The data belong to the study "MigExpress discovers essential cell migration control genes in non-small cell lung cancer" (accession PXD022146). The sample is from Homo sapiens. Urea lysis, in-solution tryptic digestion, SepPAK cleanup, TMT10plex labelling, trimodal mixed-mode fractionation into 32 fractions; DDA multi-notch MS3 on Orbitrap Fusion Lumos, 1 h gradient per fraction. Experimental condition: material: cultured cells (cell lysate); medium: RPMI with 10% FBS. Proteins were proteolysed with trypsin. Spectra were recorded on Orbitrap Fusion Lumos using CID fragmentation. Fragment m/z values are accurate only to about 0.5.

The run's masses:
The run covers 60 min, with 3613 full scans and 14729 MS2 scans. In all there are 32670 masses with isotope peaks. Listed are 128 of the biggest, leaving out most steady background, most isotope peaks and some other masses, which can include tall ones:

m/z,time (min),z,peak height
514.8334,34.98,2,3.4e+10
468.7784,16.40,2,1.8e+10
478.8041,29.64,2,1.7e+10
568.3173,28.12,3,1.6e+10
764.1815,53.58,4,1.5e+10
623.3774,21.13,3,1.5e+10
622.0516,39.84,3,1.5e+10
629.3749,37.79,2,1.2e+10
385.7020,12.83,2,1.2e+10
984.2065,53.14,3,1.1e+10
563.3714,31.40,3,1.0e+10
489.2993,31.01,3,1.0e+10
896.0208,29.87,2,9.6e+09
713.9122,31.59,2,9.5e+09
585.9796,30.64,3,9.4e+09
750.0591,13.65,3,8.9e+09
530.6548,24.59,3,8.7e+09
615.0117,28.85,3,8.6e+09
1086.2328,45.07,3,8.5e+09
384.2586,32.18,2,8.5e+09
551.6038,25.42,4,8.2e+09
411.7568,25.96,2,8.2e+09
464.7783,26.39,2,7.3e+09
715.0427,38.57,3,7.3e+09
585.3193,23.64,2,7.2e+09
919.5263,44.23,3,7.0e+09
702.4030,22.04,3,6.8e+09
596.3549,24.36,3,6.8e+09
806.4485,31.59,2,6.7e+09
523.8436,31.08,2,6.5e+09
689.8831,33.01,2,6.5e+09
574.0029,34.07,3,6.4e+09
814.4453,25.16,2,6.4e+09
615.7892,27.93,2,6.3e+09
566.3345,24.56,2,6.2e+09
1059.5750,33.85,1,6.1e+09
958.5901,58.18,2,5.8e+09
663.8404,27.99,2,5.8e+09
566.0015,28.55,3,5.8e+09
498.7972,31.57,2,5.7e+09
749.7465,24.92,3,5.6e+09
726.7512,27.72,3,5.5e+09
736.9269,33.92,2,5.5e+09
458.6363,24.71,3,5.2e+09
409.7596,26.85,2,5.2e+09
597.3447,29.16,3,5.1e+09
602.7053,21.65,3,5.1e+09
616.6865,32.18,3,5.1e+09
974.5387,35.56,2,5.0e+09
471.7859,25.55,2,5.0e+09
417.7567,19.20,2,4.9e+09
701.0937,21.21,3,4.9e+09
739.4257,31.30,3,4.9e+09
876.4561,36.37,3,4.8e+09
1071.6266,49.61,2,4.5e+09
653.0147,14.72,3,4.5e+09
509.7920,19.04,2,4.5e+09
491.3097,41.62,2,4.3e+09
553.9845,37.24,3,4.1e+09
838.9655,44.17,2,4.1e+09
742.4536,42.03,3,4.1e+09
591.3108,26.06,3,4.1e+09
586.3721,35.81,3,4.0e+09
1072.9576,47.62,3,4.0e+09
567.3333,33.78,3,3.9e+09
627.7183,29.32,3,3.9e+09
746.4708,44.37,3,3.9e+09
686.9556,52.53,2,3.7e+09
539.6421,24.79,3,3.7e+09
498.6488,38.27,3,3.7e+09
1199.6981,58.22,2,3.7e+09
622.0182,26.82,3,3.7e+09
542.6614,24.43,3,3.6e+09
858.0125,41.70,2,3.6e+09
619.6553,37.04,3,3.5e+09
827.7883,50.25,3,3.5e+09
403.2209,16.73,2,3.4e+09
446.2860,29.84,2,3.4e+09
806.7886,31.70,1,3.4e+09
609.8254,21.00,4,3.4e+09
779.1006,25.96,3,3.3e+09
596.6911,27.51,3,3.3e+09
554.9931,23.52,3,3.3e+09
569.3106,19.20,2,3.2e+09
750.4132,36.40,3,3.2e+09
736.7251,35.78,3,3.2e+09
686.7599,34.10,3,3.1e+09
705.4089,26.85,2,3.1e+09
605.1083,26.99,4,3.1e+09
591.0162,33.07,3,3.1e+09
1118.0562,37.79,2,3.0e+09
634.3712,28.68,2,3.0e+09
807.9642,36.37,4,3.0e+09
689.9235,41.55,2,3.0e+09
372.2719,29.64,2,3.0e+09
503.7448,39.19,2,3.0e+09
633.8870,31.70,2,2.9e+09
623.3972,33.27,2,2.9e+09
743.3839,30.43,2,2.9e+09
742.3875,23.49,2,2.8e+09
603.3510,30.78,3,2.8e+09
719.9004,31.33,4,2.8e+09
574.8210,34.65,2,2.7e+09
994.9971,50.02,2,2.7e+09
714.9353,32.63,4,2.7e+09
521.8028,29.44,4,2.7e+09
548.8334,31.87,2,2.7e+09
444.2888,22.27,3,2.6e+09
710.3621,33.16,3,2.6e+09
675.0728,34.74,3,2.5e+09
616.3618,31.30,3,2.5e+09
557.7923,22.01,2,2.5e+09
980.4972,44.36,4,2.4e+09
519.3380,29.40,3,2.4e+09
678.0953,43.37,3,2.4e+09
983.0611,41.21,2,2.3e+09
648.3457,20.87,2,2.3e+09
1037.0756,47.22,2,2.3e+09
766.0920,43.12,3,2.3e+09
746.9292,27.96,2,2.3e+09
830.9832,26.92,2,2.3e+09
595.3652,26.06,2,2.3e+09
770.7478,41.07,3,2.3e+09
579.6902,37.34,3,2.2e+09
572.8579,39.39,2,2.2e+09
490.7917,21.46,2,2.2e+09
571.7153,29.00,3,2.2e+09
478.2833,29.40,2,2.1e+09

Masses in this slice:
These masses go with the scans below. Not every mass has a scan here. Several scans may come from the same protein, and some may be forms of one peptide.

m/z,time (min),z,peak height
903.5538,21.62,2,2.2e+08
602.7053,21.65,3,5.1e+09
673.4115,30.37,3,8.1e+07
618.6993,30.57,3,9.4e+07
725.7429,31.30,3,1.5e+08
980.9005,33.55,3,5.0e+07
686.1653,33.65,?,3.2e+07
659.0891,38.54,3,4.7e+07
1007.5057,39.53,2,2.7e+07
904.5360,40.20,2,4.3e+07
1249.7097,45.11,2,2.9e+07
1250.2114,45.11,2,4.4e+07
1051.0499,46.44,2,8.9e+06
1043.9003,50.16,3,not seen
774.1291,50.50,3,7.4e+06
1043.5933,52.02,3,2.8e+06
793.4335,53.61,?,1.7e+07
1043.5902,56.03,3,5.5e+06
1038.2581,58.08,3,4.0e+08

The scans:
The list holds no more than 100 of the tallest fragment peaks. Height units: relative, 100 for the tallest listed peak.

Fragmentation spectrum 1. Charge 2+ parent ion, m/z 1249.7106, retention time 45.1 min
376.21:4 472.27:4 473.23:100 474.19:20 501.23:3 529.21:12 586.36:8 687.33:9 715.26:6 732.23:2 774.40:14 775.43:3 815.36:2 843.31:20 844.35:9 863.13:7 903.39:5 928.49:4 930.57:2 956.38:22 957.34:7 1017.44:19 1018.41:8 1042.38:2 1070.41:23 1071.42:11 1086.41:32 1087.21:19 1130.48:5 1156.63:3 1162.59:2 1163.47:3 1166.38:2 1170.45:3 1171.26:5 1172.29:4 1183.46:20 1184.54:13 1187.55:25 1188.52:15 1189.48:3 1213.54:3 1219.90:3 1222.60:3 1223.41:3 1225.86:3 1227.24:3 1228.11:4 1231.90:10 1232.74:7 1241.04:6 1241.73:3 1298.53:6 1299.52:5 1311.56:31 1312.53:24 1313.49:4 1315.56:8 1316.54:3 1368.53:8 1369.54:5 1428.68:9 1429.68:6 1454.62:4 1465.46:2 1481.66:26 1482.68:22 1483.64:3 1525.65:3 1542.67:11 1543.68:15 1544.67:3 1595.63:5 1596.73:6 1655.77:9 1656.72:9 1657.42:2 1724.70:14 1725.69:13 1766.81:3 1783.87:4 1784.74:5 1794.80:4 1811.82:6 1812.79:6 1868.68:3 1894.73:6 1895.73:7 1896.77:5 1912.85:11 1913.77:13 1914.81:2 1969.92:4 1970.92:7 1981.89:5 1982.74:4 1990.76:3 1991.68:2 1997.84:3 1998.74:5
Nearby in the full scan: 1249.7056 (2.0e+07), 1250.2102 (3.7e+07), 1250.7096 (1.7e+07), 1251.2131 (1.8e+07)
Interpreted peaks:
| m/z | ion |
|---|---|
| 376.21 | y(1)+ |
| 473.23 | y(2)+ |
| 586.36 | y(3)+ |
| 687.33 | y(4)+ |
| 774.40 | y(5)+ |
| 903.39 | y(6)+ |
| 1017.44 | y(7)+ |
| 1130.48 | y(8)+ |
| 1187.55 | y(9)+ |
| 1315.56 | y(10)+ |
| 1428.68 | y(11)+ |
| 1542.67 | y(12)+ |
| 1655.77 | y(13)+ |
| 1783.87 | y(14)+ |
| 1969.92 | y(15)+ |
| 529.21 | b(3)+ |
| 715.26 | b(4)+ |
| 843.31 | b(5)+ |
| 956.38 | b(6)+ |
| 1070.41 | b(7)+ |
| 1183.46 | b(8)+ |
| 1311.56 | b(9)+ |
| 1368.53 | b(10)+ |
| 1481.66 | b(11)+ |
| 1595.63 | b(12)+ |
| 1724.70 | b(13)+ |
| 1811.82 | b(14)+ |
| 1912.85 | b(15)+ |
| 1170.45 | y(9)-NH3+ |
| 1298.53 | y(10)-NH3+ |
| 1525.65 | y(12)-NH3+ |
| 1766.81 | y(14)-NH3+ |
| 1794.80 | b(14)-NH3+ |
| 501.23 | a(3)+ |
| 815.36 | a(5)+ |
| 928.49 | a(6)+ |
| 1042.38 | a(7)+ |
| 474.19 | y(2)+ iso1 |
| 775.43 | y(5)+ iso1 |
| 844.35 | b(5)+ iso1 |
| 957.34 | b(6)+ iso1 |
| 1018.41 | y(7)+ iso1 |
| 1071.42 | b(7)+ iso1 |
| 1184.54 | b(8)+ iso1 |
| 1188.52 | y(9)+ iso1 |
| 1299.52 | y(10)-NH3+ iso1 |
| 1312.53 | b(9)+ iso1 |
| 1316.54 | y(10)+ iso1 |
| 1369.54 | b(10)+ iso1 |
| 1429.68 | y(11)+ iso1 |
| 1482.68 | b(11)+ iso1 |
| 1596.73 | b(12)+ iso1 |
| 1656.72 | y(13)+ iso1 |
| 1725.69 | b(13)+ iso1 |
| 1784.74 | y(14)+ iso1 |
| 1812.79 | b(14)+ iso1 |
| 1913.77 | b(15)+ iso1 |
Hits:
1. [TMT6plex]-LGEWQLNLQGINESTIPK[TMT6plex]: 99%

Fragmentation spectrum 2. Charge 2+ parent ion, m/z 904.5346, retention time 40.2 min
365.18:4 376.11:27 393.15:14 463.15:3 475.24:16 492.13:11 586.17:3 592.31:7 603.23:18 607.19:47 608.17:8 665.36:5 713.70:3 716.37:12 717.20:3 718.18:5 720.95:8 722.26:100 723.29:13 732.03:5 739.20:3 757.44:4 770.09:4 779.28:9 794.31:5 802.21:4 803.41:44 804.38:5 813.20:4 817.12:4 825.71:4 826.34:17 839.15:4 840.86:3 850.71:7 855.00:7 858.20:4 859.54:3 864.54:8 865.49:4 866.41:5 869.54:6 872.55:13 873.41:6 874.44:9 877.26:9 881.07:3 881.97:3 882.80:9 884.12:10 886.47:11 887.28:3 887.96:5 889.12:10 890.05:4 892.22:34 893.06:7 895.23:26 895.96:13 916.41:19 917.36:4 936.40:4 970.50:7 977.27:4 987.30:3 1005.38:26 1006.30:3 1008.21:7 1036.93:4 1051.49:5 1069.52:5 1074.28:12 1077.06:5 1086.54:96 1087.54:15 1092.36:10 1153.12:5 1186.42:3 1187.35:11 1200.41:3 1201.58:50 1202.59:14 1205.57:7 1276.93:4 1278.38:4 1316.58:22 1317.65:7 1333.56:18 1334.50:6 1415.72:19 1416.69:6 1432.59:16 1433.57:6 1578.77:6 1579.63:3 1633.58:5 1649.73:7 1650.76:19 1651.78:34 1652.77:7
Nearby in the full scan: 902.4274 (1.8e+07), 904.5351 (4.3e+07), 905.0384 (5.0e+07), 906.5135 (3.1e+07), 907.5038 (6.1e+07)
Interpreted peaks:
| m/z | ion |
|---|---|
| 376.11 | y(1)+ |
| 475.24 | y(2)+ |
| 603.23 | y(3)+ |
| 716.37 | y(4)+ |
| 803.41 | y(5)+ |
| 916.41 | y(6)+ |
| 1086.54 | y(8)+ |
| 1201.58 | y(9)+ |
| 1316.58 | y(10)+ |
| 1415.72 | y(11)+ |
| 393.15 | b(1)+ |
| 492.13 | b(2)+ |
| 607.19 | b(3)+ |
| 722.26 | b(4)+ |
| 779.28 | b(5)+ |
| 892.22 | b(6)+ |
| 1005.38 | b(7)+ |
| 1092.36 | b(8)+ |
| 1205.57 | b(9)+ |
| 1333.56 | b(10)+ |
| 1432.59 | b(11)+ |
| 586.17 | y(3)-NH3+ |
| 1069.52 | y(8)-NH3+ |
| 987.30 | b(7)-H2O+ |
| 365.18 | a(1)+ |
| 895.23 | precursor-H2O++ |
| 608.17 | b(3)+ iso1 |
| 717.20 | y(4)+ iso1 |
| 723.29 | b(4)+ iso1 |
| 804.38 | y(5)+ iso1 |
| 893.06 | b(6)+ iso1 |
| 917.36 | y(6)+ iso1 |
| 1006.30 | b(7)+ iso1 |
| 1087.54 | y(8)+ iso1 |
| 1202.59 | y(9)+ iso1 |
| 1317.65 | y(10)+ iso1 |
| 1334.50 | b(10)+ iso1 |
| 1416.69 | y(11)+ iso1 |
| 1433.57 | b(11)+ iso1 |
Hits:
1. [TMT6plex]-YVDDGLISLQVK[TMT6plex]: 99%

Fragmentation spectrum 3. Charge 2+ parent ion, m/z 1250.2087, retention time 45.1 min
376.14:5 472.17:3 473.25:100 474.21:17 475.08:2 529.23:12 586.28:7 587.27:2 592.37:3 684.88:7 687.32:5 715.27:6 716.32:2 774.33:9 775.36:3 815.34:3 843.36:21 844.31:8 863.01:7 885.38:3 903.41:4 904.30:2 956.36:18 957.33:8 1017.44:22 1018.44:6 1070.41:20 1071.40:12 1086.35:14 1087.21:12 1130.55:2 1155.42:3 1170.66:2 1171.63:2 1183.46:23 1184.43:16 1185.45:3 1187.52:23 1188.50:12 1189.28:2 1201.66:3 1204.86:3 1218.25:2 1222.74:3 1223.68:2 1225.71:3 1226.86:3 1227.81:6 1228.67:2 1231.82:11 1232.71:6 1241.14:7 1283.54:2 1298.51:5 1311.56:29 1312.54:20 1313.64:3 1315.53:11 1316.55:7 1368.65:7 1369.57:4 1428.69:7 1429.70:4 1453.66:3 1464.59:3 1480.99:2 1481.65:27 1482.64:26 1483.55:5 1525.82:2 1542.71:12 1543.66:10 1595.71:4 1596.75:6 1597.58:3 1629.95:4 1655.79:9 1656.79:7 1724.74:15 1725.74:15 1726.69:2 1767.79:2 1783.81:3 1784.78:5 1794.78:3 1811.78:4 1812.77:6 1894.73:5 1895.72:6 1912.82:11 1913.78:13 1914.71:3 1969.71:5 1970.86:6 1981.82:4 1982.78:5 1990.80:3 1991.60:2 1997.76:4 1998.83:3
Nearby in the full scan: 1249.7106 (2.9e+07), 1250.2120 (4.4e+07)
Interpreted peaks:
| m/z | ion |
|---|---|
| 376.14 | y(1)+ |
| 473.25 | y(2)+ |
| 586.28 | y(3)+ |
| 774.33 | y(5)+ |
| 903.41 | y(6)+ |
| 1017.44 | y(7)+ |
| 1130.55 | y(8)+ |
| 1187.52 | y(9)+ |
| 1315.53 | y(10)+ |
| 1428.69 | y(11)+ |
| 1542.71 | y(12)+ |
| 1655.79 | y(13)+ |
| 529.23 | b(3)+ |
| 715.27 | b(4)+ |
| 843.36 | b(5)+ |
| 956.36 | b(6)+ |
| 1070.41 | b(7)+ |
| 1183.46 | b(8)+ |
| 1311.56 | b(9)+ |
| 1368.65 | b(10)+ |
| 1481.65 | b(11)+ |
| 1595.71 | b(12)+ |
| 1724.74 | b(13)+ |
| 1811.78 | b(14)+ |
| 1912.82 | b(15)+ |
| 885.38 | y(6)-H2O+ |
| 1298.51 | y(10)-NH3+ |
| 1464.59 | b(11)-NH3+ |
| 1794.78 | b(14)-NH3+ |
| 1894.73 | b(15)-H2O+ |
| 1895.72 | b(15)-NH3+ |
| 815.34 | a(5)+ |
| 1155.42 | a(8)+ |
| 1283.54 | a(9)+ |
| 1453.66 | a(11)+ |
| 474.21 | y(2)+ iso1 |
| 587.27 | y(3)+ iso1 |
| 716.32 | b(4)+ iso1 |
| 775.36 | y(5)+ iso1 |
| 844.31 | b(5)+ iso1 |
| 904.30 | y(6)+ iso1 |
| 957.33 | b(6)+ iso1 |
| 1018.44 | y(7)+ iso1 |
| 1071.40 | b(7)+ iso1 |
| 1184.43 | b(8)+ iso1 |
| 1188.50 | y(9)+ iso1 |
| 1312.54 | b(9)+ iso1 |
| 1316.55 | y(10)+ iso1 |
| 1369.57 | b(10)+ iso1 |
| 1429.70 | y(11)+ iso1 |
| 1482.64 | b(11)+ iso1 |
| 1543.66 | y(12)+ iso1 |
| 1656.79 | y(13)+ iso1 |
| 1725.74 | b(13)+ iso1 |
| 1913.78 | b(15)+ iso1 |
Hits:
1. [TMT6plex]-LGEWQLNLQGINESTIPK[TMT6plex] at M+1: 95%

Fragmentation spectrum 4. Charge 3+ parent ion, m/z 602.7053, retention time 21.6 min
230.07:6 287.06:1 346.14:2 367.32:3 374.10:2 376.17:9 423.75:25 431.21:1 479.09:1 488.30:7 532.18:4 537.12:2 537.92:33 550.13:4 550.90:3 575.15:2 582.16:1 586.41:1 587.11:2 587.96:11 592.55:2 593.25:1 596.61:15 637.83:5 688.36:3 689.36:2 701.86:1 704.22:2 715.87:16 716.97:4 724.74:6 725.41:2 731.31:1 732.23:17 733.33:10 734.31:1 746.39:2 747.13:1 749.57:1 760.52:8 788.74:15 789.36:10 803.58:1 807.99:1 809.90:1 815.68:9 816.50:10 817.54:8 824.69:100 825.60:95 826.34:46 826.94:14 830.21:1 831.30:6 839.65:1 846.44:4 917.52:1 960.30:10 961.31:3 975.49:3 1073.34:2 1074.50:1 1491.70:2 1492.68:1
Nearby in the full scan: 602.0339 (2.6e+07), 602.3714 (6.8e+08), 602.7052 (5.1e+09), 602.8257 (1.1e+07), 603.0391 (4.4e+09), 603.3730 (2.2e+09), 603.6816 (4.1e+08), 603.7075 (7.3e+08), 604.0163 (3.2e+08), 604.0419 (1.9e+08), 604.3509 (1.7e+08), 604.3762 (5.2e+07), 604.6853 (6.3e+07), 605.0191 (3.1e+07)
Interpreted peaks:
| m/z | ion |
|---|---|
| 376.17 | y(1)+ |
| 367.32 | y(2)++ |
| 846.44 | y(3)+ |
| 423.75 | y(3)++ |
| 975.49 | y(4)+ |
| 488.30 | y(4)++ |
| 537.92 | y(5)++ |
| 637.83 | y(7)++ |
| 688.36 | y(8)++ |
| 760.52 | y(10)++ |
| 287.06 | b(1)+ |
| 374.10 | b(2)+ |
| 532.18 | b(4)+ |
| 732.23 | b(6)+ |
| 831.30 | b(7)+ |
| 960.30 | b(8)+ |
| 537.12 | b(9)++ |
| 715.87 | b(10)++ |
| 596.61 | precursor-H2O+++ |
| 961.31 | b(8)+ iso1 |
Hits:
1. [TMT6plex]-GSGTAEVELK[TMT6plex]K[TMT6plex]: 99%

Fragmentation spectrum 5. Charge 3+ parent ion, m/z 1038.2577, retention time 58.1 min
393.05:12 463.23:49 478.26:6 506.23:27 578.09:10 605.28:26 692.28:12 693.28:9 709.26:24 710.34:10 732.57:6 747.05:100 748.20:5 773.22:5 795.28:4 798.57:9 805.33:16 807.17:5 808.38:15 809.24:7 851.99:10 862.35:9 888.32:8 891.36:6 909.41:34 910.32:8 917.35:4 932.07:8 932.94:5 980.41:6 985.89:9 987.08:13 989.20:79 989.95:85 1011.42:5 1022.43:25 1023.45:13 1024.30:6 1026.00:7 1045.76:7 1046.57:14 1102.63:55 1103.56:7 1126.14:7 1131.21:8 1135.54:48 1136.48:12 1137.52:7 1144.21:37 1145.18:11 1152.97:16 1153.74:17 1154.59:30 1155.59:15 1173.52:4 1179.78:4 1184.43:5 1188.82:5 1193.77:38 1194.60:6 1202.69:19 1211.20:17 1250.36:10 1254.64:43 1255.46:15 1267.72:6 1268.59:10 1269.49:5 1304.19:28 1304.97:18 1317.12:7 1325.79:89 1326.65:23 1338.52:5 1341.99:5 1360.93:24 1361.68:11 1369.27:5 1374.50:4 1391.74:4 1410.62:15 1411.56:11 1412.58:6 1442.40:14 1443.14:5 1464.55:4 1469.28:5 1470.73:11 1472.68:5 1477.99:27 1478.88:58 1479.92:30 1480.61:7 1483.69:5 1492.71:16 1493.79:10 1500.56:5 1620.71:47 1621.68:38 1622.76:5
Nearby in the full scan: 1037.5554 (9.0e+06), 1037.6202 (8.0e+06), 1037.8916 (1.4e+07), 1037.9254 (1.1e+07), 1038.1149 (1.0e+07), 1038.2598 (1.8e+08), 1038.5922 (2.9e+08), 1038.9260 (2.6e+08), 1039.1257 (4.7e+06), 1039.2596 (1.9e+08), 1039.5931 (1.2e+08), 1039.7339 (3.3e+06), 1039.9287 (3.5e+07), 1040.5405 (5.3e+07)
Interpreted peaks:
| m/z | ion |
|---|---|
| 463.23 | y(2)+ |
| 578.09 | y(3)+ |
| 709.26 | y(4)+ |
| 808.38 | y(5)+ |
| 909.41 | y(6)+ |
| 1410.62 | y(10)+ |
| 1620.71 | y(12)+ |
| 1126.14 | y(15)++ |
| 1154.59 | y(16)++ |
| 1211.20 | y(17)++ |
| 1254.64 | y(18)++ |
| 1304.19 | y(19)++ |
| 1360.93 | y(20)++ |
| 393.05 | b(1)+ |
| 506.23 | b(2)+ |
| 605.28 | b(3)+ |
| 692.28 | b(4)+ |
| 805.33 | b(5)+ |
| 862.35 | b(6)+ |
| 1492.71 | b(9)+ |
| 747.05 | b(9)++ |
| 851.99 | b(11)++ |
| 932.07 | b(12)++ |
| 1102.63 | b(15)++ |
| 1152.97 | b(16)++ |
| 1268.59 | b(18)++ |
| 1325.79 | b(19)++ |
| 1369.27 | b(20)++ |
| 891.36 | y(6)-H2O+ |
| 1144.21 | b(16)-H2O++ |
| 1193.77 | b(17)-H2O++ |
| 478.26 | a(2)+ |
| 989.20 | b(13)++ or y(13)++ |
| 1022.43 | y(7)+ or b(7)+ |
| 1046.57 | y(14)++ or b(14)++ |
| 1135.54 | y(8)+ or b(8)+ |
| 710.34 | y(4)+ iso1 |
| 809.24 | y(5)+ iso1 |
| 910.32 | y(6)+ iso1 |
| 1411.56 | y(10)+ iso1 |
| 1493.79 | b(9)+ iso1 |
| 1621.68 | y(12)+ iso1 |
Hits:
1. [TMT6plex]-YLVSLGC[Carbamidomethyl]IK[TMT6plex]PLC[Carbamidomethyl]DLLTVMDSK[TMT6plex]: 99%

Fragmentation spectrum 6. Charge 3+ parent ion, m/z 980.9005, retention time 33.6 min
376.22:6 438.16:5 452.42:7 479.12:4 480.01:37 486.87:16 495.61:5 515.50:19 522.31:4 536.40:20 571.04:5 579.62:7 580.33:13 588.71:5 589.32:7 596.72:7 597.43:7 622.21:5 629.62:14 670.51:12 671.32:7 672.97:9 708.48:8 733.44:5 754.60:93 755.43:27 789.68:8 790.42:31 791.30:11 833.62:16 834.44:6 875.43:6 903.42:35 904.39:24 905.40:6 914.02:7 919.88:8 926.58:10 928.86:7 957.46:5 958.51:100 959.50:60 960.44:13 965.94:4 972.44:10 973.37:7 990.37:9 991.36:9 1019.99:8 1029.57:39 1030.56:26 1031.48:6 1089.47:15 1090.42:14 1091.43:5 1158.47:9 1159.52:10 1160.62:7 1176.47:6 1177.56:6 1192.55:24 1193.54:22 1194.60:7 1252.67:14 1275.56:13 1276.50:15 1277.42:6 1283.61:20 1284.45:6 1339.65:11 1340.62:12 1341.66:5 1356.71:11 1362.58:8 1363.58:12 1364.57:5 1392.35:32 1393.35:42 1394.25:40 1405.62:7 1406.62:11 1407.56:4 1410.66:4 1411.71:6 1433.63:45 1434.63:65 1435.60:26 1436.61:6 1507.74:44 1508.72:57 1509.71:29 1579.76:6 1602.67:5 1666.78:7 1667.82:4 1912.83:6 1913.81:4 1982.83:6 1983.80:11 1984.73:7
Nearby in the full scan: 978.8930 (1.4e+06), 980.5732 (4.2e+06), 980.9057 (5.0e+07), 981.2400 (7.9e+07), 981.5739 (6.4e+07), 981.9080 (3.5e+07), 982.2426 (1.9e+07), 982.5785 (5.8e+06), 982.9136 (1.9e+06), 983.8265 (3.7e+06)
Interpreted peaks:
| m/z | ion |
|---|---|
| 376.22 | y(1)+ |
| 733.44 | y(2)+ |
| 958.51 | y(4)+ |
| 480.01 | y(4)++ |
| 1029.57 | y(5)+ |
| 515.50 | y(5)++ |
| 1192.55 | y(6)+ |
| 596.72 | y(6)++ |
| 1339.65 | y(7)+ |
| 670.51 | y(7)++ |
| 1410.66 | y(8)+ |
| 1507.74 | y(9)+ |
| 754.60 | y(9)++ |
| 833.62 | y(11)++ |
| 926.58 | y(13)++ |
| 1019.99 | y(15)++ |
| 1252.67 | y(20)++ |
| 438.16 | b(4)+ |
| 622.21 | b(6)+ |
| 903.42 | b(9)+ |
| 990.37 | b(10)+ |
| 495.61 | b(10)++ |
| 1089.47 | b(11)+ |
| 1176.47 | b(12)+ |
| 588.71 | b(12)++ |
| 1275.56 | b(13)+ |
| 1362.58 | b(14)+ |
| 1433.63 | b(15)+ |
| 1982.83 | b(20)+ |
| 1283.61 | b(23)++ |
| 972.44 | b(10)-H2O+ |
| 1158.47 | b(12)-H2O+ |
| 672.97 | b(14)-H2O++ |
| 708.48 | b(15)-H2O++ |
| 790.42 | b(8)+ or y(10)++ |
| 904.39 | b(9)+ iso1 |
| 959.50 | y(4)+ iso1 |
| 1030.56 | y(5)+ iso1 |
| 1177.56 | b(12)+ iso1 |
| 1193.54 | y(6)+ iso1 |
| 1340.62 | y(7)+ iso1 |
Hits:
1. [Acetyl]-AAPRPSPAISVSVSAPAFYAPQK[TMT6plex]K[TMT6plex]: 99%

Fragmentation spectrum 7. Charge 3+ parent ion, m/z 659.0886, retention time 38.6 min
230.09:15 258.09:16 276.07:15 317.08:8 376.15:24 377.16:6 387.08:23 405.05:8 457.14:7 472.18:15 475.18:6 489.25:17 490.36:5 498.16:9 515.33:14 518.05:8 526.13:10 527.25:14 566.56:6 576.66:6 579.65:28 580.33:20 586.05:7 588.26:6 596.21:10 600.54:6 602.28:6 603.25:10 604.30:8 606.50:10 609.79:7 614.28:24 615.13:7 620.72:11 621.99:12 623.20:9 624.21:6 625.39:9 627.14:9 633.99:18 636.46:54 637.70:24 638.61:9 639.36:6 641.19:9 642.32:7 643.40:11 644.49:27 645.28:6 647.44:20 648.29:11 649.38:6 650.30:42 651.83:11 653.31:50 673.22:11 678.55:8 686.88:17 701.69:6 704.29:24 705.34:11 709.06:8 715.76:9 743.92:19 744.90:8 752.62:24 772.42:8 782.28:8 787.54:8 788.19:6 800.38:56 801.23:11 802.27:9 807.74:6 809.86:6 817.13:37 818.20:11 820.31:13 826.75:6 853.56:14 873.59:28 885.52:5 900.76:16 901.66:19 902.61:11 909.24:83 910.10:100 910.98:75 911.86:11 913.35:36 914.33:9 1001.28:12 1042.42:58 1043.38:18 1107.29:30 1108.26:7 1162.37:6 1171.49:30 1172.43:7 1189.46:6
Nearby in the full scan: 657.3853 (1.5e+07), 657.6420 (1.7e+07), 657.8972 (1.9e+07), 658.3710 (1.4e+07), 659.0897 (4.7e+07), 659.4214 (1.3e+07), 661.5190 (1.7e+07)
Interpreted peaks:
| m/z | ion |
|---|---|
| 376.15 | y(1)+ |
| 489.25 | y(2)+ |
| 603.25 | y(3)+ |
| 704.29 | y(4)+ |
| 709.06 | y(8)++ |
| 752.62 | y(9)++ |
| 817.13 | y(10)++ |
| 472.18 | b(2)+ |
| 515.33 | b(5)++ |
| 579.65 | b(6)++ |
| 636.46 | b(7)++ |
| 686.88 | b(8)++ |
| 800.38 | b(10)++ |
| 653.31 | precursor-H2O+++ |
| 377.16 | y(1)+ iso1 |
| 490.36 | y(2)+ iso1 |
| 705.34 | y(4)+ iso1 |
Hits:
1. [TMT6plex]-LESIK[TMT6plex]EITNLK[TMT6plex]: 90%

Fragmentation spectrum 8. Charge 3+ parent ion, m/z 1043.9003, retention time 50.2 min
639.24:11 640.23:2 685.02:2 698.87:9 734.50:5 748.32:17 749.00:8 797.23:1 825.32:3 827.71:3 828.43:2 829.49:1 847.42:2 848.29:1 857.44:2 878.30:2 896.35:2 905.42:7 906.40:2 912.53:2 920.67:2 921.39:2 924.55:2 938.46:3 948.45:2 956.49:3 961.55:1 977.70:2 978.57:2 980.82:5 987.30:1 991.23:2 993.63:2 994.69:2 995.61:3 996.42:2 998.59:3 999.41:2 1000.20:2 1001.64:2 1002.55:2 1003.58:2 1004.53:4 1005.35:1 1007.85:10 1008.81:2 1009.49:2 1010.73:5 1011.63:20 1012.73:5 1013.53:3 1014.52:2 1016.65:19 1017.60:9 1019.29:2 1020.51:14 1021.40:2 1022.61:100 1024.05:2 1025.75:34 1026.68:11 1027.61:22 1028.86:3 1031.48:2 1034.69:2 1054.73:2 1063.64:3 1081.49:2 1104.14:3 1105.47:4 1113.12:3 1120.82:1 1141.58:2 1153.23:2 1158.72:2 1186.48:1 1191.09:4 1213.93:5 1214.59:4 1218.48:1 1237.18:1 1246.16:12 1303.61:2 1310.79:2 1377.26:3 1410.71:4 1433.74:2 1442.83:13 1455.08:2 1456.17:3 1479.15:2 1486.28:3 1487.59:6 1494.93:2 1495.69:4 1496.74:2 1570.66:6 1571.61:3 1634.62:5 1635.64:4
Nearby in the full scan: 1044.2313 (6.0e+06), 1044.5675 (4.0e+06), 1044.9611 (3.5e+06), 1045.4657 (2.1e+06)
Interpreted peaks:
| m/z | ion |
|---|---|
| 905.42 | y(9)+ |
| 1004.53 | y(10)+ |
| 1105.47 | y(11)+ |
| 1634.62 | y(16)+ |
| 1153.23 | y(20)++ |
| 1246.16 | y(22)++ |
| 1377.26 | y(24)++ |
| 639.24 | b(3)+ |
| 825.32 | b(5)+ |
| 938.46 | b(6)+ |
| 698.87 | b(8)++ |
| 1495.69 | b(9)+ |
| 748.32 | b(9)++ |
| 956.49 | b(13)++ |
| 1063.64 | b(15)++ |
| 1113.12 | b(16)++ |
| 1141.58 | b(17)++ |
| 1191.09 | b(18)++ |
| 1442.83 | b(23)++ |
| 640.23 | b(3)+ iso1 |
| 906.40 | y(9)+ iso1 |
| 1005.35 | y(10)+ iso1 |
| 1496.74 | b(9)+ iso1 |
| 1635.64 | y(16)+ iso1 |
Hits:
1. [TMT6plex]-FFDGELTK[TMT6plex]VPTM[Oxidation]ALTVGVGTVMDAR: 99%

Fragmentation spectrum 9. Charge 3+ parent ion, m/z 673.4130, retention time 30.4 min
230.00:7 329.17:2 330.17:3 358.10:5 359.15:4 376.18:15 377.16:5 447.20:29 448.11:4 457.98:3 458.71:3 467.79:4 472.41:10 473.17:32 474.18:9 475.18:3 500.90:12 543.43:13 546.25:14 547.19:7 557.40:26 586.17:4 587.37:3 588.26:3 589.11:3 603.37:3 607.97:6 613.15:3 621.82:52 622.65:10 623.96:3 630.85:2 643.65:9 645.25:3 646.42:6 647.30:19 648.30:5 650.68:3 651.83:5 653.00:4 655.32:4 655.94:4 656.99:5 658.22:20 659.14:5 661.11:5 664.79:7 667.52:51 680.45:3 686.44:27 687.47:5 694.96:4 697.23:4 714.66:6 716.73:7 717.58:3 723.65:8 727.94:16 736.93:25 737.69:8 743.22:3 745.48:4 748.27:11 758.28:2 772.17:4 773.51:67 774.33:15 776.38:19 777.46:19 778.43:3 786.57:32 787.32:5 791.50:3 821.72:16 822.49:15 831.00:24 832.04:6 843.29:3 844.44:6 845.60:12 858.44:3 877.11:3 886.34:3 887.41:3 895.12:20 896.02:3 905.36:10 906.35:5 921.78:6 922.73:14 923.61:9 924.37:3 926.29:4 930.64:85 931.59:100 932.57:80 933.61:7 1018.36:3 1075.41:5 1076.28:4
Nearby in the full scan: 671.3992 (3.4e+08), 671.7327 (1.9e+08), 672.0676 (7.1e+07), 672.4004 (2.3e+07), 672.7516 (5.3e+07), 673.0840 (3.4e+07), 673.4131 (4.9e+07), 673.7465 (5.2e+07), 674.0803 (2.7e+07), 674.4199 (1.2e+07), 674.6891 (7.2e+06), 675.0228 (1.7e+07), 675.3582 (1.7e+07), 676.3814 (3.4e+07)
Interpreted peaks:
| m/z | ion |
|---|---|
| 376.18 | y(1)+ |
| 447.20 | y(2)+ |
| 546.25 | y(3)+ |
| 647.30 | y(4)+ |
| 776.38 | y(5)+ |
| 905.36 | y(6)+ |
| 773.51 | y(10)++ |
| 831.00 | y(11)++ |
| 358.10 | b(1)+ |
| 473.17 | b(2)+ |
| 586.17 | b(3)+ |
| 472.41 | b(4)++ |
| 557.40 | b(6)++ |
| 621.82 | b(7)++ |
| 686.44 | b(8)++ |
| 736.93 | b(9)++ |
| 786.57 | b(10)++ |
| 727.94 | b(9)-H2O++ |
| 330.17 | a(1)+ |
| 500.90 | b(5)++ or y(7)-H2O++ |
| 667.52 | precursor-H2O+++ |
| 377.16 | y(1)+ iso1 |
| 448.11 | y(2)+ iso1 |
| 474.18 | b(2)+ iso1 |
| 648.30 | y(4)+ iso1 |
| 906.35 | y(6)+ iso1 |
Hits:
1. [TMT6plex]-QDLK[TMT6plex]GLEETVAK[TMT6plex]: 99%

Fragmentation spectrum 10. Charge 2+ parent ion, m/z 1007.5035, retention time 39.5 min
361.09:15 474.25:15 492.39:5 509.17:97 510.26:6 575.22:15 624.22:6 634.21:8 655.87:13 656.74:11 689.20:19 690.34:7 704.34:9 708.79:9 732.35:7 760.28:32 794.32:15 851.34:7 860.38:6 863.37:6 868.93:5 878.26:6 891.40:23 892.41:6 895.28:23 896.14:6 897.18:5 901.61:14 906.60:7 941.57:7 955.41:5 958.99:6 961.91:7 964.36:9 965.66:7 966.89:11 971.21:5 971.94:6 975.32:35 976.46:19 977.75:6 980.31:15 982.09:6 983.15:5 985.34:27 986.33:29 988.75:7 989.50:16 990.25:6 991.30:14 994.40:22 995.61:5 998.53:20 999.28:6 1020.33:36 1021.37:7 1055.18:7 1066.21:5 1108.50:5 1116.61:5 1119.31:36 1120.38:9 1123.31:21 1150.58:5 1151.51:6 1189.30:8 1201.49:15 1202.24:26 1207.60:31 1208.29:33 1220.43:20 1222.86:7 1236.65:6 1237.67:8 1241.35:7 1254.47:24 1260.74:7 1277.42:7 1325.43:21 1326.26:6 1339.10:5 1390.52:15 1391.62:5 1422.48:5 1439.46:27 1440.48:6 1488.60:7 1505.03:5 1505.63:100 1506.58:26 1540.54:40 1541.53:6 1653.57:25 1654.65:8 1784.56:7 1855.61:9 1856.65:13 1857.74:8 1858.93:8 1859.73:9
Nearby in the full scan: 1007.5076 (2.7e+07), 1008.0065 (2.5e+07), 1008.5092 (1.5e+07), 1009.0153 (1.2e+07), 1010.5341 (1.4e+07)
Interpreted peaks:
| m/z | ion |
|---|---|
| 509.17 | y(4)+ |
| 624.22 | y(5)+ |
| 794.32 | y(7)+ |
| 895.28 | y(8)+ |
| 994.40 | y(9)+ |
| 1123.31 | y(10)+ |
| 1254.47 | y(11)+ |
| 1325.43 | y(12)+ |
| 1439.46 | y(13)+ |
| 1540.54 | y(14)+ |
| 1653.57 | y(15)+ |
| 361.09 | b(1)+ |
| 474.25 | b(2)+ |
| 575.22 | b(3)+ |
| 689.20 | b(4)+ |
| 760.28 | b(5)+ |
| 891.40 | b(6)+ |
| 1020.33 | b(7)+ |
| 1119.31 | b(8)+ |
| 1220.43 | b(9)+ |
| 1277.42 | b(10)+ |
| 1390.52 | b(11)+ |
| 1505.63 | b(12)+ |
| 878.26 | y(8)-NH3+ |
| 1422.48 | y(13)-NH3+ |
| 1488.60 | b(12)-NH3+ |
| 732.35 | a(5)+ |
| 863.37 | a(6)+ |
| 998.53 | precursor-H2O++ |
| 510.26 | y(4)+ iso1 |
| 690.34 | b(4)+ iso1 |
| 892.41 | b(6)+ iso1 |
| 896.14 | y(8)+ iso1 |
| 1021.37 | b(7)+ iso1 |
| 1120.38 | b(8)+ iso1 |
| 1326.26 | y(12)+ iso1 |
| 1391.62 | b(11)+ iso1 |
| 1440.48 | y(13)+ iso1 |
| 1506.58 | b(12)+ iso1 |
| 1541.53 | y(14)+ iso1 |
| 1654.65 | y(15)+ iso1 |
Hits:
1. [TMT6plex]-MLTNAMEVTGLDGNYR: 99%

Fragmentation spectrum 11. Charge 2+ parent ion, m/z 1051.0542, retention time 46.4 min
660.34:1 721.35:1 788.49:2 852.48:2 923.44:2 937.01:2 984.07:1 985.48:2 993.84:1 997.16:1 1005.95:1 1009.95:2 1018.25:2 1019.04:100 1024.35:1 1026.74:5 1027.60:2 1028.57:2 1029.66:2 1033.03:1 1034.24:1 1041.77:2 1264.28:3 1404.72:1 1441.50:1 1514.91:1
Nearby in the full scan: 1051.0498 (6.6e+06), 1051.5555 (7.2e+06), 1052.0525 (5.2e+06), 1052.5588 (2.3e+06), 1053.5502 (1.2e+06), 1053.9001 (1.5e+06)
Interpreted peaks:
| m/z | ion |
|---|---|
| 660.34 | y(6)+ |
Hits:
1. [TMT6plex]-GVSTFMAEM[Oxidation]LETASILR: 90%

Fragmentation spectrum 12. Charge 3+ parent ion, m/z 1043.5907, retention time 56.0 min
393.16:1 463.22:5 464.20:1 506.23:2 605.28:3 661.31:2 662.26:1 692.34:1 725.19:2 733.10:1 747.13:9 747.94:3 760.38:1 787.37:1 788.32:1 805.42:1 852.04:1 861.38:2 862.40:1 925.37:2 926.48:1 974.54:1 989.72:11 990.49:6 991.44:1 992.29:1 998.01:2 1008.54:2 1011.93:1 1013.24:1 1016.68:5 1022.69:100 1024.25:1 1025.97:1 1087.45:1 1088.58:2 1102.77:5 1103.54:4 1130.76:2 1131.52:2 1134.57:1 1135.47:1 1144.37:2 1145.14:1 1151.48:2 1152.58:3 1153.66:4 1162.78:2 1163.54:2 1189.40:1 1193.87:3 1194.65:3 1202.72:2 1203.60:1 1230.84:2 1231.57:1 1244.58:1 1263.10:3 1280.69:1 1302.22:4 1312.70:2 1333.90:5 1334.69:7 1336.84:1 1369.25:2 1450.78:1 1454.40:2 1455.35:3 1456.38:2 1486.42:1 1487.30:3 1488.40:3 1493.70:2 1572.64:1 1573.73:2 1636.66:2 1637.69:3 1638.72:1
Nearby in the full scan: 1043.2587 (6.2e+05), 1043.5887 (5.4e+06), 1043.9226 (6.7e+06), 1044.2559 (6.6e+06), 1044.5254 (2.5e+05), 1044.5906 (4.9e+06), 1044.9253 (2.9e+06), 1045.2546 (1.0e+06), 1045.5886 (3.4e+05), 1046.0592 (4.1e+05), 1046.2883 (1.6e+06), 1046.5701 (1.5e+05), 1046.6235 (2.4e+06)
Compared with scan 5, the neutral mass is about 16.00 Da heavier. Shared peaks include scan 5's b(3)+, b(9)++, b(15)++ and y(2)+. Shifted by that mass, divided by the ion's charge: scan 5's b(19)++ to 1333.90, y(18)++ to 1263.10.
Interpreted peaks:
| m/z | ion |
|---|---|
| 463.22 | y(2)+ |
| 1151.48 | y(8)+ |
| 1263.10 | y(18)++ |
| 1312.70 | y(19)++ |
| 605.28 | b(3)+ |
| 1022.69 | b(7)+ |
| 747.13 | b(9)++ |
| 989.72 | b(13)++ |
| 1102.77 | b(15)++ |
| 1333.90 | b(19)++ |
| 464.20 | y(2)+ iso1 |
Hits:
1. [TMT6plex]-YLVSLGC[Carbamidomethyl]IK[TMT6plex]PLC[Carbamidomethyl]DLLTVM[Oxidation]DSK[TMT6plex]: 99%

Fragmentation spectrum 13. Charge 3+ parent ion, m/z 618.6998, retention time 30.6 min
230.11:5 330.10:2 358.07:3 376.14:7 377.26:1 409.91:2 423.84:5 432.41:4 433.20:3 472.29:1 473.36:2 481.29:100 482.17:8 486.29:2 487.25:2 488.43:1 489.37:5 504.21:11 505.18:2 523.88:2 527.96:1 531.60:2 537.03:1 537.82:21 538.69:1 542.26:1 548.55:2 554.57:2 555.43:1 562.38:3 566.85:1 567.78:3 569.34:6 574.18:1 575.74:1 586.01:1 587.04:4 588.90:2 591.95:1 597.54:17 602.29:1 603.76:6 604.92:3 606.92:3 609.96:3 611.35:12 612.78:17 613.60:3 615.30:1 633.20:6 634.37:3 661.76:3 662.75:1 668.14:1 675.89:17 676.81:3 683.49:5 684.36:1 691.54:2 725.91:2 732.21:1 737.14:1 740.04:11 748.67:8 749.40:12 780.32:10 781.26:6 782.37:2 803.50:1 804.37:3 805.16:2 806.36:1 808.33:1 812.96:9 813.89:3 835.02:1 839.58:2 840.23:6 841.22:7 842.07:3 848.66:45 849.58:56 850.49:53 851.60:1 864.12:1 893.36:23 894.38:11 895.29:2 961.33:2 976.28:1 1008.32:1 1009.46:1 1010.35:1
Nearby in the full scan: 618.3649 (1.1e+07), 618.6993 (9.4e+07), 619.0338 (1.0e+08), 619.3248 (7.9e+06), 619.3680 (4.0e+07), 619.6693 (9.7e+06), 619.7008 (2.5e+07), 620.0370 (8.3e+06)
Interpreted peaks:
| m/z | ion |
|---|---|
| 376.14 | y(1)+ |
| 504.21 | y(2)+ |
| 633.20 | y(3)+ |
| 780.32 | y(4)+ |
| 893.36 | y(5)+ |
| 683.49 | y(7)++ |
| 749.40 | y(8)++ |
| 358.07 | b(1)+ |
| 423.84 | b(3)++ |
| 481.29 | b(4)++ |
| 537.82 | b(5)++ |
| 611.35 | b(6)++ |
| 675.89 | b(7)++ |
| 740.04 | b(8)++ or y(8)-H2O++ |
| 612.78 | precursor-H2O+++ |
| 377.26 | y(1)+ iso1 |
| 505.18 | y(2)+ iso1 |
| 634.37 | y(3)+ iso1 |
| 781.26 | y(4)+ iso1 |
| 894.38 | y(5)+ iso1 |
Hits:
1. [TMT6plex]-QMK[TMT6plex]DLFEQK[TMT6plex]: 99%

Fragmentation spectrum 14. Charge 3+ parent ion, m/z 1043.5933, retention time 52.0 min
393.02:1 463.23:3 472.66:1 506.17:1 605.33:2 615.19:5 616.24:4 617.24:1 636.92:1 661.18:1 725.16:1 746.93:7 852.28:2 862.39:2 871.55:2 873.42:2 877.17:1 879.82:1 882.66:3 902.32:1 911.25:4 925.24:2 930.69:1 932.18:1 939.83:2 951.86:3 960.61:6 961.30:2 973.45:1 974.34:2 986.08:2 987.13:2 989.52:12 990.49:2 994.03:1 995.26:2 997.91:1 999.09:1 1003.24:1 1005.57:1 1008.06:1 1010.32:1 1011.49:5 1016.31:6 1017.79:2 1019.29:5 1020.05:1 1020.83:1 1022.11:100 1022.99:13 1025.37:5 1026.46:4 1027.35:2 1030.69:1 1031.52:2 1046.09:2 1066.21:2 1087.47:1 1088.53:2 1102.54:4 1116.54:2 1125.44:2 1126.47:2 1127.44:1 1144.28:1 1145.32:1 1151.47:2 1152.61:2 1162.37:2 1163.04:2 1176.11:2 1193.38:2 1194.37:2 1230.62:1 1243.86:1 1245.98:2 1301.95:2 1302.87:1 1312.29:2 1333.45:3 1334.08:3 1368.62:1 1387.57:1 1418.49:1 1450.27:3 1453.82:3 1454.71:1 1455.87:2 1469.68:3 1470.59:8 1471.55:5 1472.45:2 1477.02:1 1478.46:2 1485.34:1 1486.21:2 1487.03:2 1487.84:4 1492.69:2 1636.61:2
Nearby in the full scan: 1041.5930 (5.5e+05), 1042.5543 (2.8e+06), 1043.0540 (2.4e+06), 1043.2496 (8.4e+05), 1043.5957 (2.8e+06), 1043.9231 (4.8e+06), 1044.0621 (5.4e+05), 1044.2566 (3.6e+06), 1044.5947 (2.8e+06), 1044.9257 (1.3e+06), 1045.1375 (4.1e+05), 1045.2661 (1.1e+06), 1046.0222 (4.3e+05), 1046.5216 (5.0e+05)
Same precursor as scan 12, but 4 min earlier. Recurring here: that scan's b(3)+, b(9)++, b(13)++, b(15)++ and y(19)++.
Interpreted peaks:
| m/z | ion |
|---|---|
| 1312.29 | y(19)++ |
| 605.33 | b(3)+ |
| 1022.11 | b(7)+ |
| 746.93 | b(9)++ |
| 989.52 | b(13)++ |
| 1102.54 | b(15)++ |
| 1022.99 | b(7)+ iso1 |
Hits:
1. [TMT6plex]-YLVSLGC[Carbamidomethyl]IK[TMT6plex]PLC[Carbamidomethyl]DLLTVM[Oxidation]DSK[TMT6plex]: 99%

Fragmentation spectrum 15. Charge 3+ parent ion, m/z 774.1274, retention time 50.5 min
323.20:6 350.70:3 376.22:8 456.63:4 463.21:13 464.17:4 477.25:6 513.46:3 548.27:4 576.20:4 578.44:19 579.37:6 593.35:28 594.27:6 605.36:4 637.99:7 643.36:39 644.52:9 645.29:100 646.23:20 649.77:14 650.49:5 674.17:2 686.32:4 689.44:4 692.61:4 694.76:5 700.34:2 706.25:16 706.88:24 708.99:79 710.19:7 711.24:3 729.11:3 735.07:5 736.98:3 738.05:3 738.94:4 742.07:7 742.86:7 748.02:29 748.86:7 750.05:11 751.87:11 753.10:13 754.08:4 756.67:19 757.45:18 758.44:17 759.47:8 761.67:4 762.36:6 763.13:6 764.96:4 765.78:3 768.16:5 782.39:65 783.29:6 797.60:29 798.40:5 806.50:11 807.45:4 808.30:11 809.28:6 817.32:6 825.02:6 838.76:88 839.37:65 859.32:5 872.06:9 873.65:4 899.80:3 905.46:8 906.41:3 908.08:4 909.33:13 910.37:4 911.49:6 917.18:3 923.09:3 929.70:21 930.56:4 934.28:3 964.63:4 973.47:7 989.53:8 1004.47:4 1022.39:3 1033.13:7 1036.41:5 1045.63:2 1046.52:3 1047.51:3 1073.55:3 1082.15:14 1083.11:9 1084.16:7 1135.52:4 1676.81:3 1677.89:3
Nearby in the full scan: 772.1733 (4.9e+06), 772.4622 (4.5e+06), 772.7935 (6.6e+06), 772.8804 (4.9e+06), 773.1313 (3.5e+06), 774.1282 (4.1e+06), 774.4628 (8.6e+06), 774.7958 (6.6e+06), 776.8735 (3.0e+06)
Compared with scan 5, the neutral mass is about 792.39 Da lighter. The peaks in common include that scan's y(2)+, y(3)+, y(4)+, y(5)+ and y(6)+. Shifted by that mass, divided by the ion's charge: that scan's b(9)+ to 700.34 (b(2)+ here), b(15)++ to 706.88 (b(8)++ here), b(16)++ to 756.67 (b(9)++ here), b(18)++ to 872.06 (b(11)++ here), b(19)++ to 929.70 (b(12)++ here).
Interpreted peaks:
| m/z | ion |
|---|---|
| 376.22 | y(1)+ |
| 463.21 | y(2)+ |
| 578.44 | y(3)+ |
| 708.99 | y(4)+ |
| 808.30 | y(5)+ |
| 909.33 | y(6)+ |
| 1022.39 | y(7)+ |
| 1135.52 | y(8)+ |
| 762.36 | y(11)++ |
| 989.53 | y(13)++ |
| 700.34 | b(2)+ |
| 593.35 | b(6)++ |
| 649.77 | b(7)++ |
| 706.88 | b(8)++ |
| 756.67 | b(9)++ |
| 806.50 | b(10)++ |
| 872.06 | b(11)++ |
| 929.70 | b(12)++ |
| 748.02 | b(9)-H2O++ |
| 797.60 | b(3)+ or b(10)-H2O++ |
| 464.17 | y(2)+ iso1 |
| 579.37 | y(3)+ iso1 |
| 809.28 | y(5)+ iso1 |
| 910.37 | y(6)+ iso1 |
Hits:
1. [TMT6plex]-IK[TMT6plex]PLC[Carbamidomethyl]DLLTVMDSK[TMT6plex]: 99%

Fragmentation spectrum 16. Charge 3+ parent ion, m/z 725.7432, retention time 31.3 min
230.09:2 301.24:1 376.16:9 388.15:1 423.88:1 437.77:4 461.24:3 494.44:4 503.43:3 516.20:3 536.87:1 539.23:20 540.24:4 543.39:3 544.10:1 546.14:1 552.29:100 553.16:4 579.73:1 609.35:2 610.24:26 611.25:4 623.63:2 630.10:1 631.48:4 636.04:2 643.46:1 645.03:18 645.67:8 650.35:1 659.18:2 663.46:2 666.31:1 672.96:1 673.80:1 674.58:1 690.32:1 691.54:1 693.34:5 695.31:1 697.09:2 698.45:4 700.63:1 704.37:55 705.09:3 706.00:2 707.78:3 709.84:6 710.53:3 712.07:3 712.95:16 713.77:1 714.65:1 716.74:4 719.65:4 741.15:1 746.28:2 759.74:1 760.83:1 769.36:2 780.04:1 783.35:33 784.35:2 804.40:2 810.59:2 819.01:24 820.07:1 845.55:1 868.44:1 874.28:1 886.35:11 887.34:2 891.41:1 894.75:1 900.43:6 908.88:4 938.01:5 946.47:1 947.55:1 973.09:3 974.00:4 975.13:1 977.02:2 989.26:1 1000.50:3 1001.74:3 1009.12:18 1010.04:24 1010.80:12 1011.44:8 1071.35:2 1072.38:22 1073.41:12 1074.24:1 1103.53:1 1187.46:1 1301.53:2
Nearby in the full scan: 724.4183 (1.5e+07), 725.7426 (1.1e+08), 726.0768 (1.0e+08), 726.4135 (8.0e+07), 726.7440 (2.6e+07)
Interpreted peaks:
| m/z | ion |
|---|---|
| 376.16 | y(1)+ |
| 539.23 | y(2)+ |
| 610.24 | y(3)+ |
| 886.35 | y(5)+ |
| 1072.38 | y(6)+ |
| 1301.53 | y(8)+ |
| 938.01 | y(11)++ |
| 437.77 | b(4)++ |
| 552.29 | b(6)++ |
| 645.03 | b(7)++ |
| 783.35 | b(9)++ |
| 819.01 | b(10)++ |
| 900.43 | b(11)++ |
| 719.65 | precursor-H2O+++ |
| 540.24 | y(2)+ iso1 |
| 611.25 | y(3)+ iso1 |
| 887.34 | y(5)+ iso1 |
| 1073.41 | y(6)+ iso1 |
Hits:
1. [TMT6plex]-ASK[TMT6plex]ENDWYLAYK[TMT6plex]: 99%

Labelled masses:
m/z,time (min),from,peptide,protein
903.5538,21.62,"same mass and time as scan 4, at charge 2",[TMT6plex]-GSGTAEVELK[TMT6plex]K[TMT6plex],PKM
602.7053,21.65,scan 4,[TMT6plex]-GSGTAEVELK[TMT6plex]K[TMT6plex],PKM
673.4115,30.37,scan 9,[TMT6plex]-QDLK[TMT6plex]GLEETVAK[TMT6plex],KIF5B
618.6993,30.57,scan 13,[TMT6plex]-QMK[TMT6plex]DLFEQK[TMT6plex],EEA1
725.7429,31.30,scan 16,[TMT6plex]-ASK[TMT6plex]ENDWYLAYK[TMT6plex],MSH2
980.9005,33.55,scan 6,[Acetyl]-AAPRPSPAISVSVSAPAFYAPQK[TMT6plex]K[TMT6plex],ZYX
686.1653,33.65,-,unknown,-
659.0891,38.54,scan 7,[TMT6plex]-LESIK[TMT6plex]EITNLK[TMT6plex],EEA1
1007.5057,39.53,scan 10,[TMT6plex]-MLTNAMEVTGLDGNYR,MTOR
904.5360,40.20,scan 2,[TMT6plex]-YVDDGLISLQVK[TMT6plex],PKM
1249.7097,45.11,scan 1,[TMT6plex]-LGEWQLNLQGINESTIPK[TMT6plex],MTOR
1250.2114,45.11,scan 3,[TMT6plex]-LGEWQLNLQGINESTIPK[TMT6plex] at M+1,MTOR
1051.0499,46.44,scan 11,[TMT6plex]-GVSTFMAEM[Oxidation]LETASILR,MSH2
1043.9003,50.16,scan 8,[TMT6plex]-FFDGELTK[TMT6plex]VPTM[Oxidation]ALTVGVGTVMDAR,GNPDA1
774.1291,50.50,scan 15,[TMT6plex]-IK[TMT6plex]PLC[Carbamidomethyl]DLLTVMDSK[TMT6plex],KPNA6 (or a close relative)
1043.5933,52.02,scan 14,[TMT6plex]-YLVSLGC[Carbamidomethyl]IK[TMT6plex]PLC[Carbamidomethyl]DLLTVM[Oxidation]DSK[TMT6plex],KPNA6
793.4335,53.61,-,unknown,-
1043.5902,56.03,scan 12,[TMT6plex]-YLVSLGC[Carbamidomethyl]IK[TMT6plex]PLC[Carbamidomethyl]DLLTVM[Oxidation]DSK[TMT6plex],KPNA6
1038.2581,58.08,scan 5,[TMT6plex]-YLVSLGC[Carbamidomethyl]IK[TMT6plex]PLC[Carbamidomethyl]DLLTVMDSK[TMT6plex],KPNA6

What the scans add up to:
- Scans 1, 3 and 10: 2 peptides of Serine/threonine-protein kinase mTOR (MTOR, P42345). These scans cover residues 1754-1771 and 2382-2397 of its 2549 residues.
- Scans 2 and 4: 2 peptides of Pyruvate kinase PKM (PKM, P14618). These scans cover residues 126-136 and 175-186 of its 531 residues.
- Scans 5, 12, 14 and 15: 2 peptides of Importin subunit alpha-7 (KPNA6, O60684). These scans cover residues 416-436 of its 536 residues. 1 of the peptides could also come from a close relative.
- Scans 7 and 13: 2 peptides of Early endosome antigen 1 (EEA1, Q15075). These scans cover residues 156-164 and 1152-1162 of its 1411 residues.
- Scans 11 and 16: 2 peptides of DNA mismatch repair protein Msh2 (MSH2, P43246). These scans cover residues 111-122 and 721-737 of its 934 residues.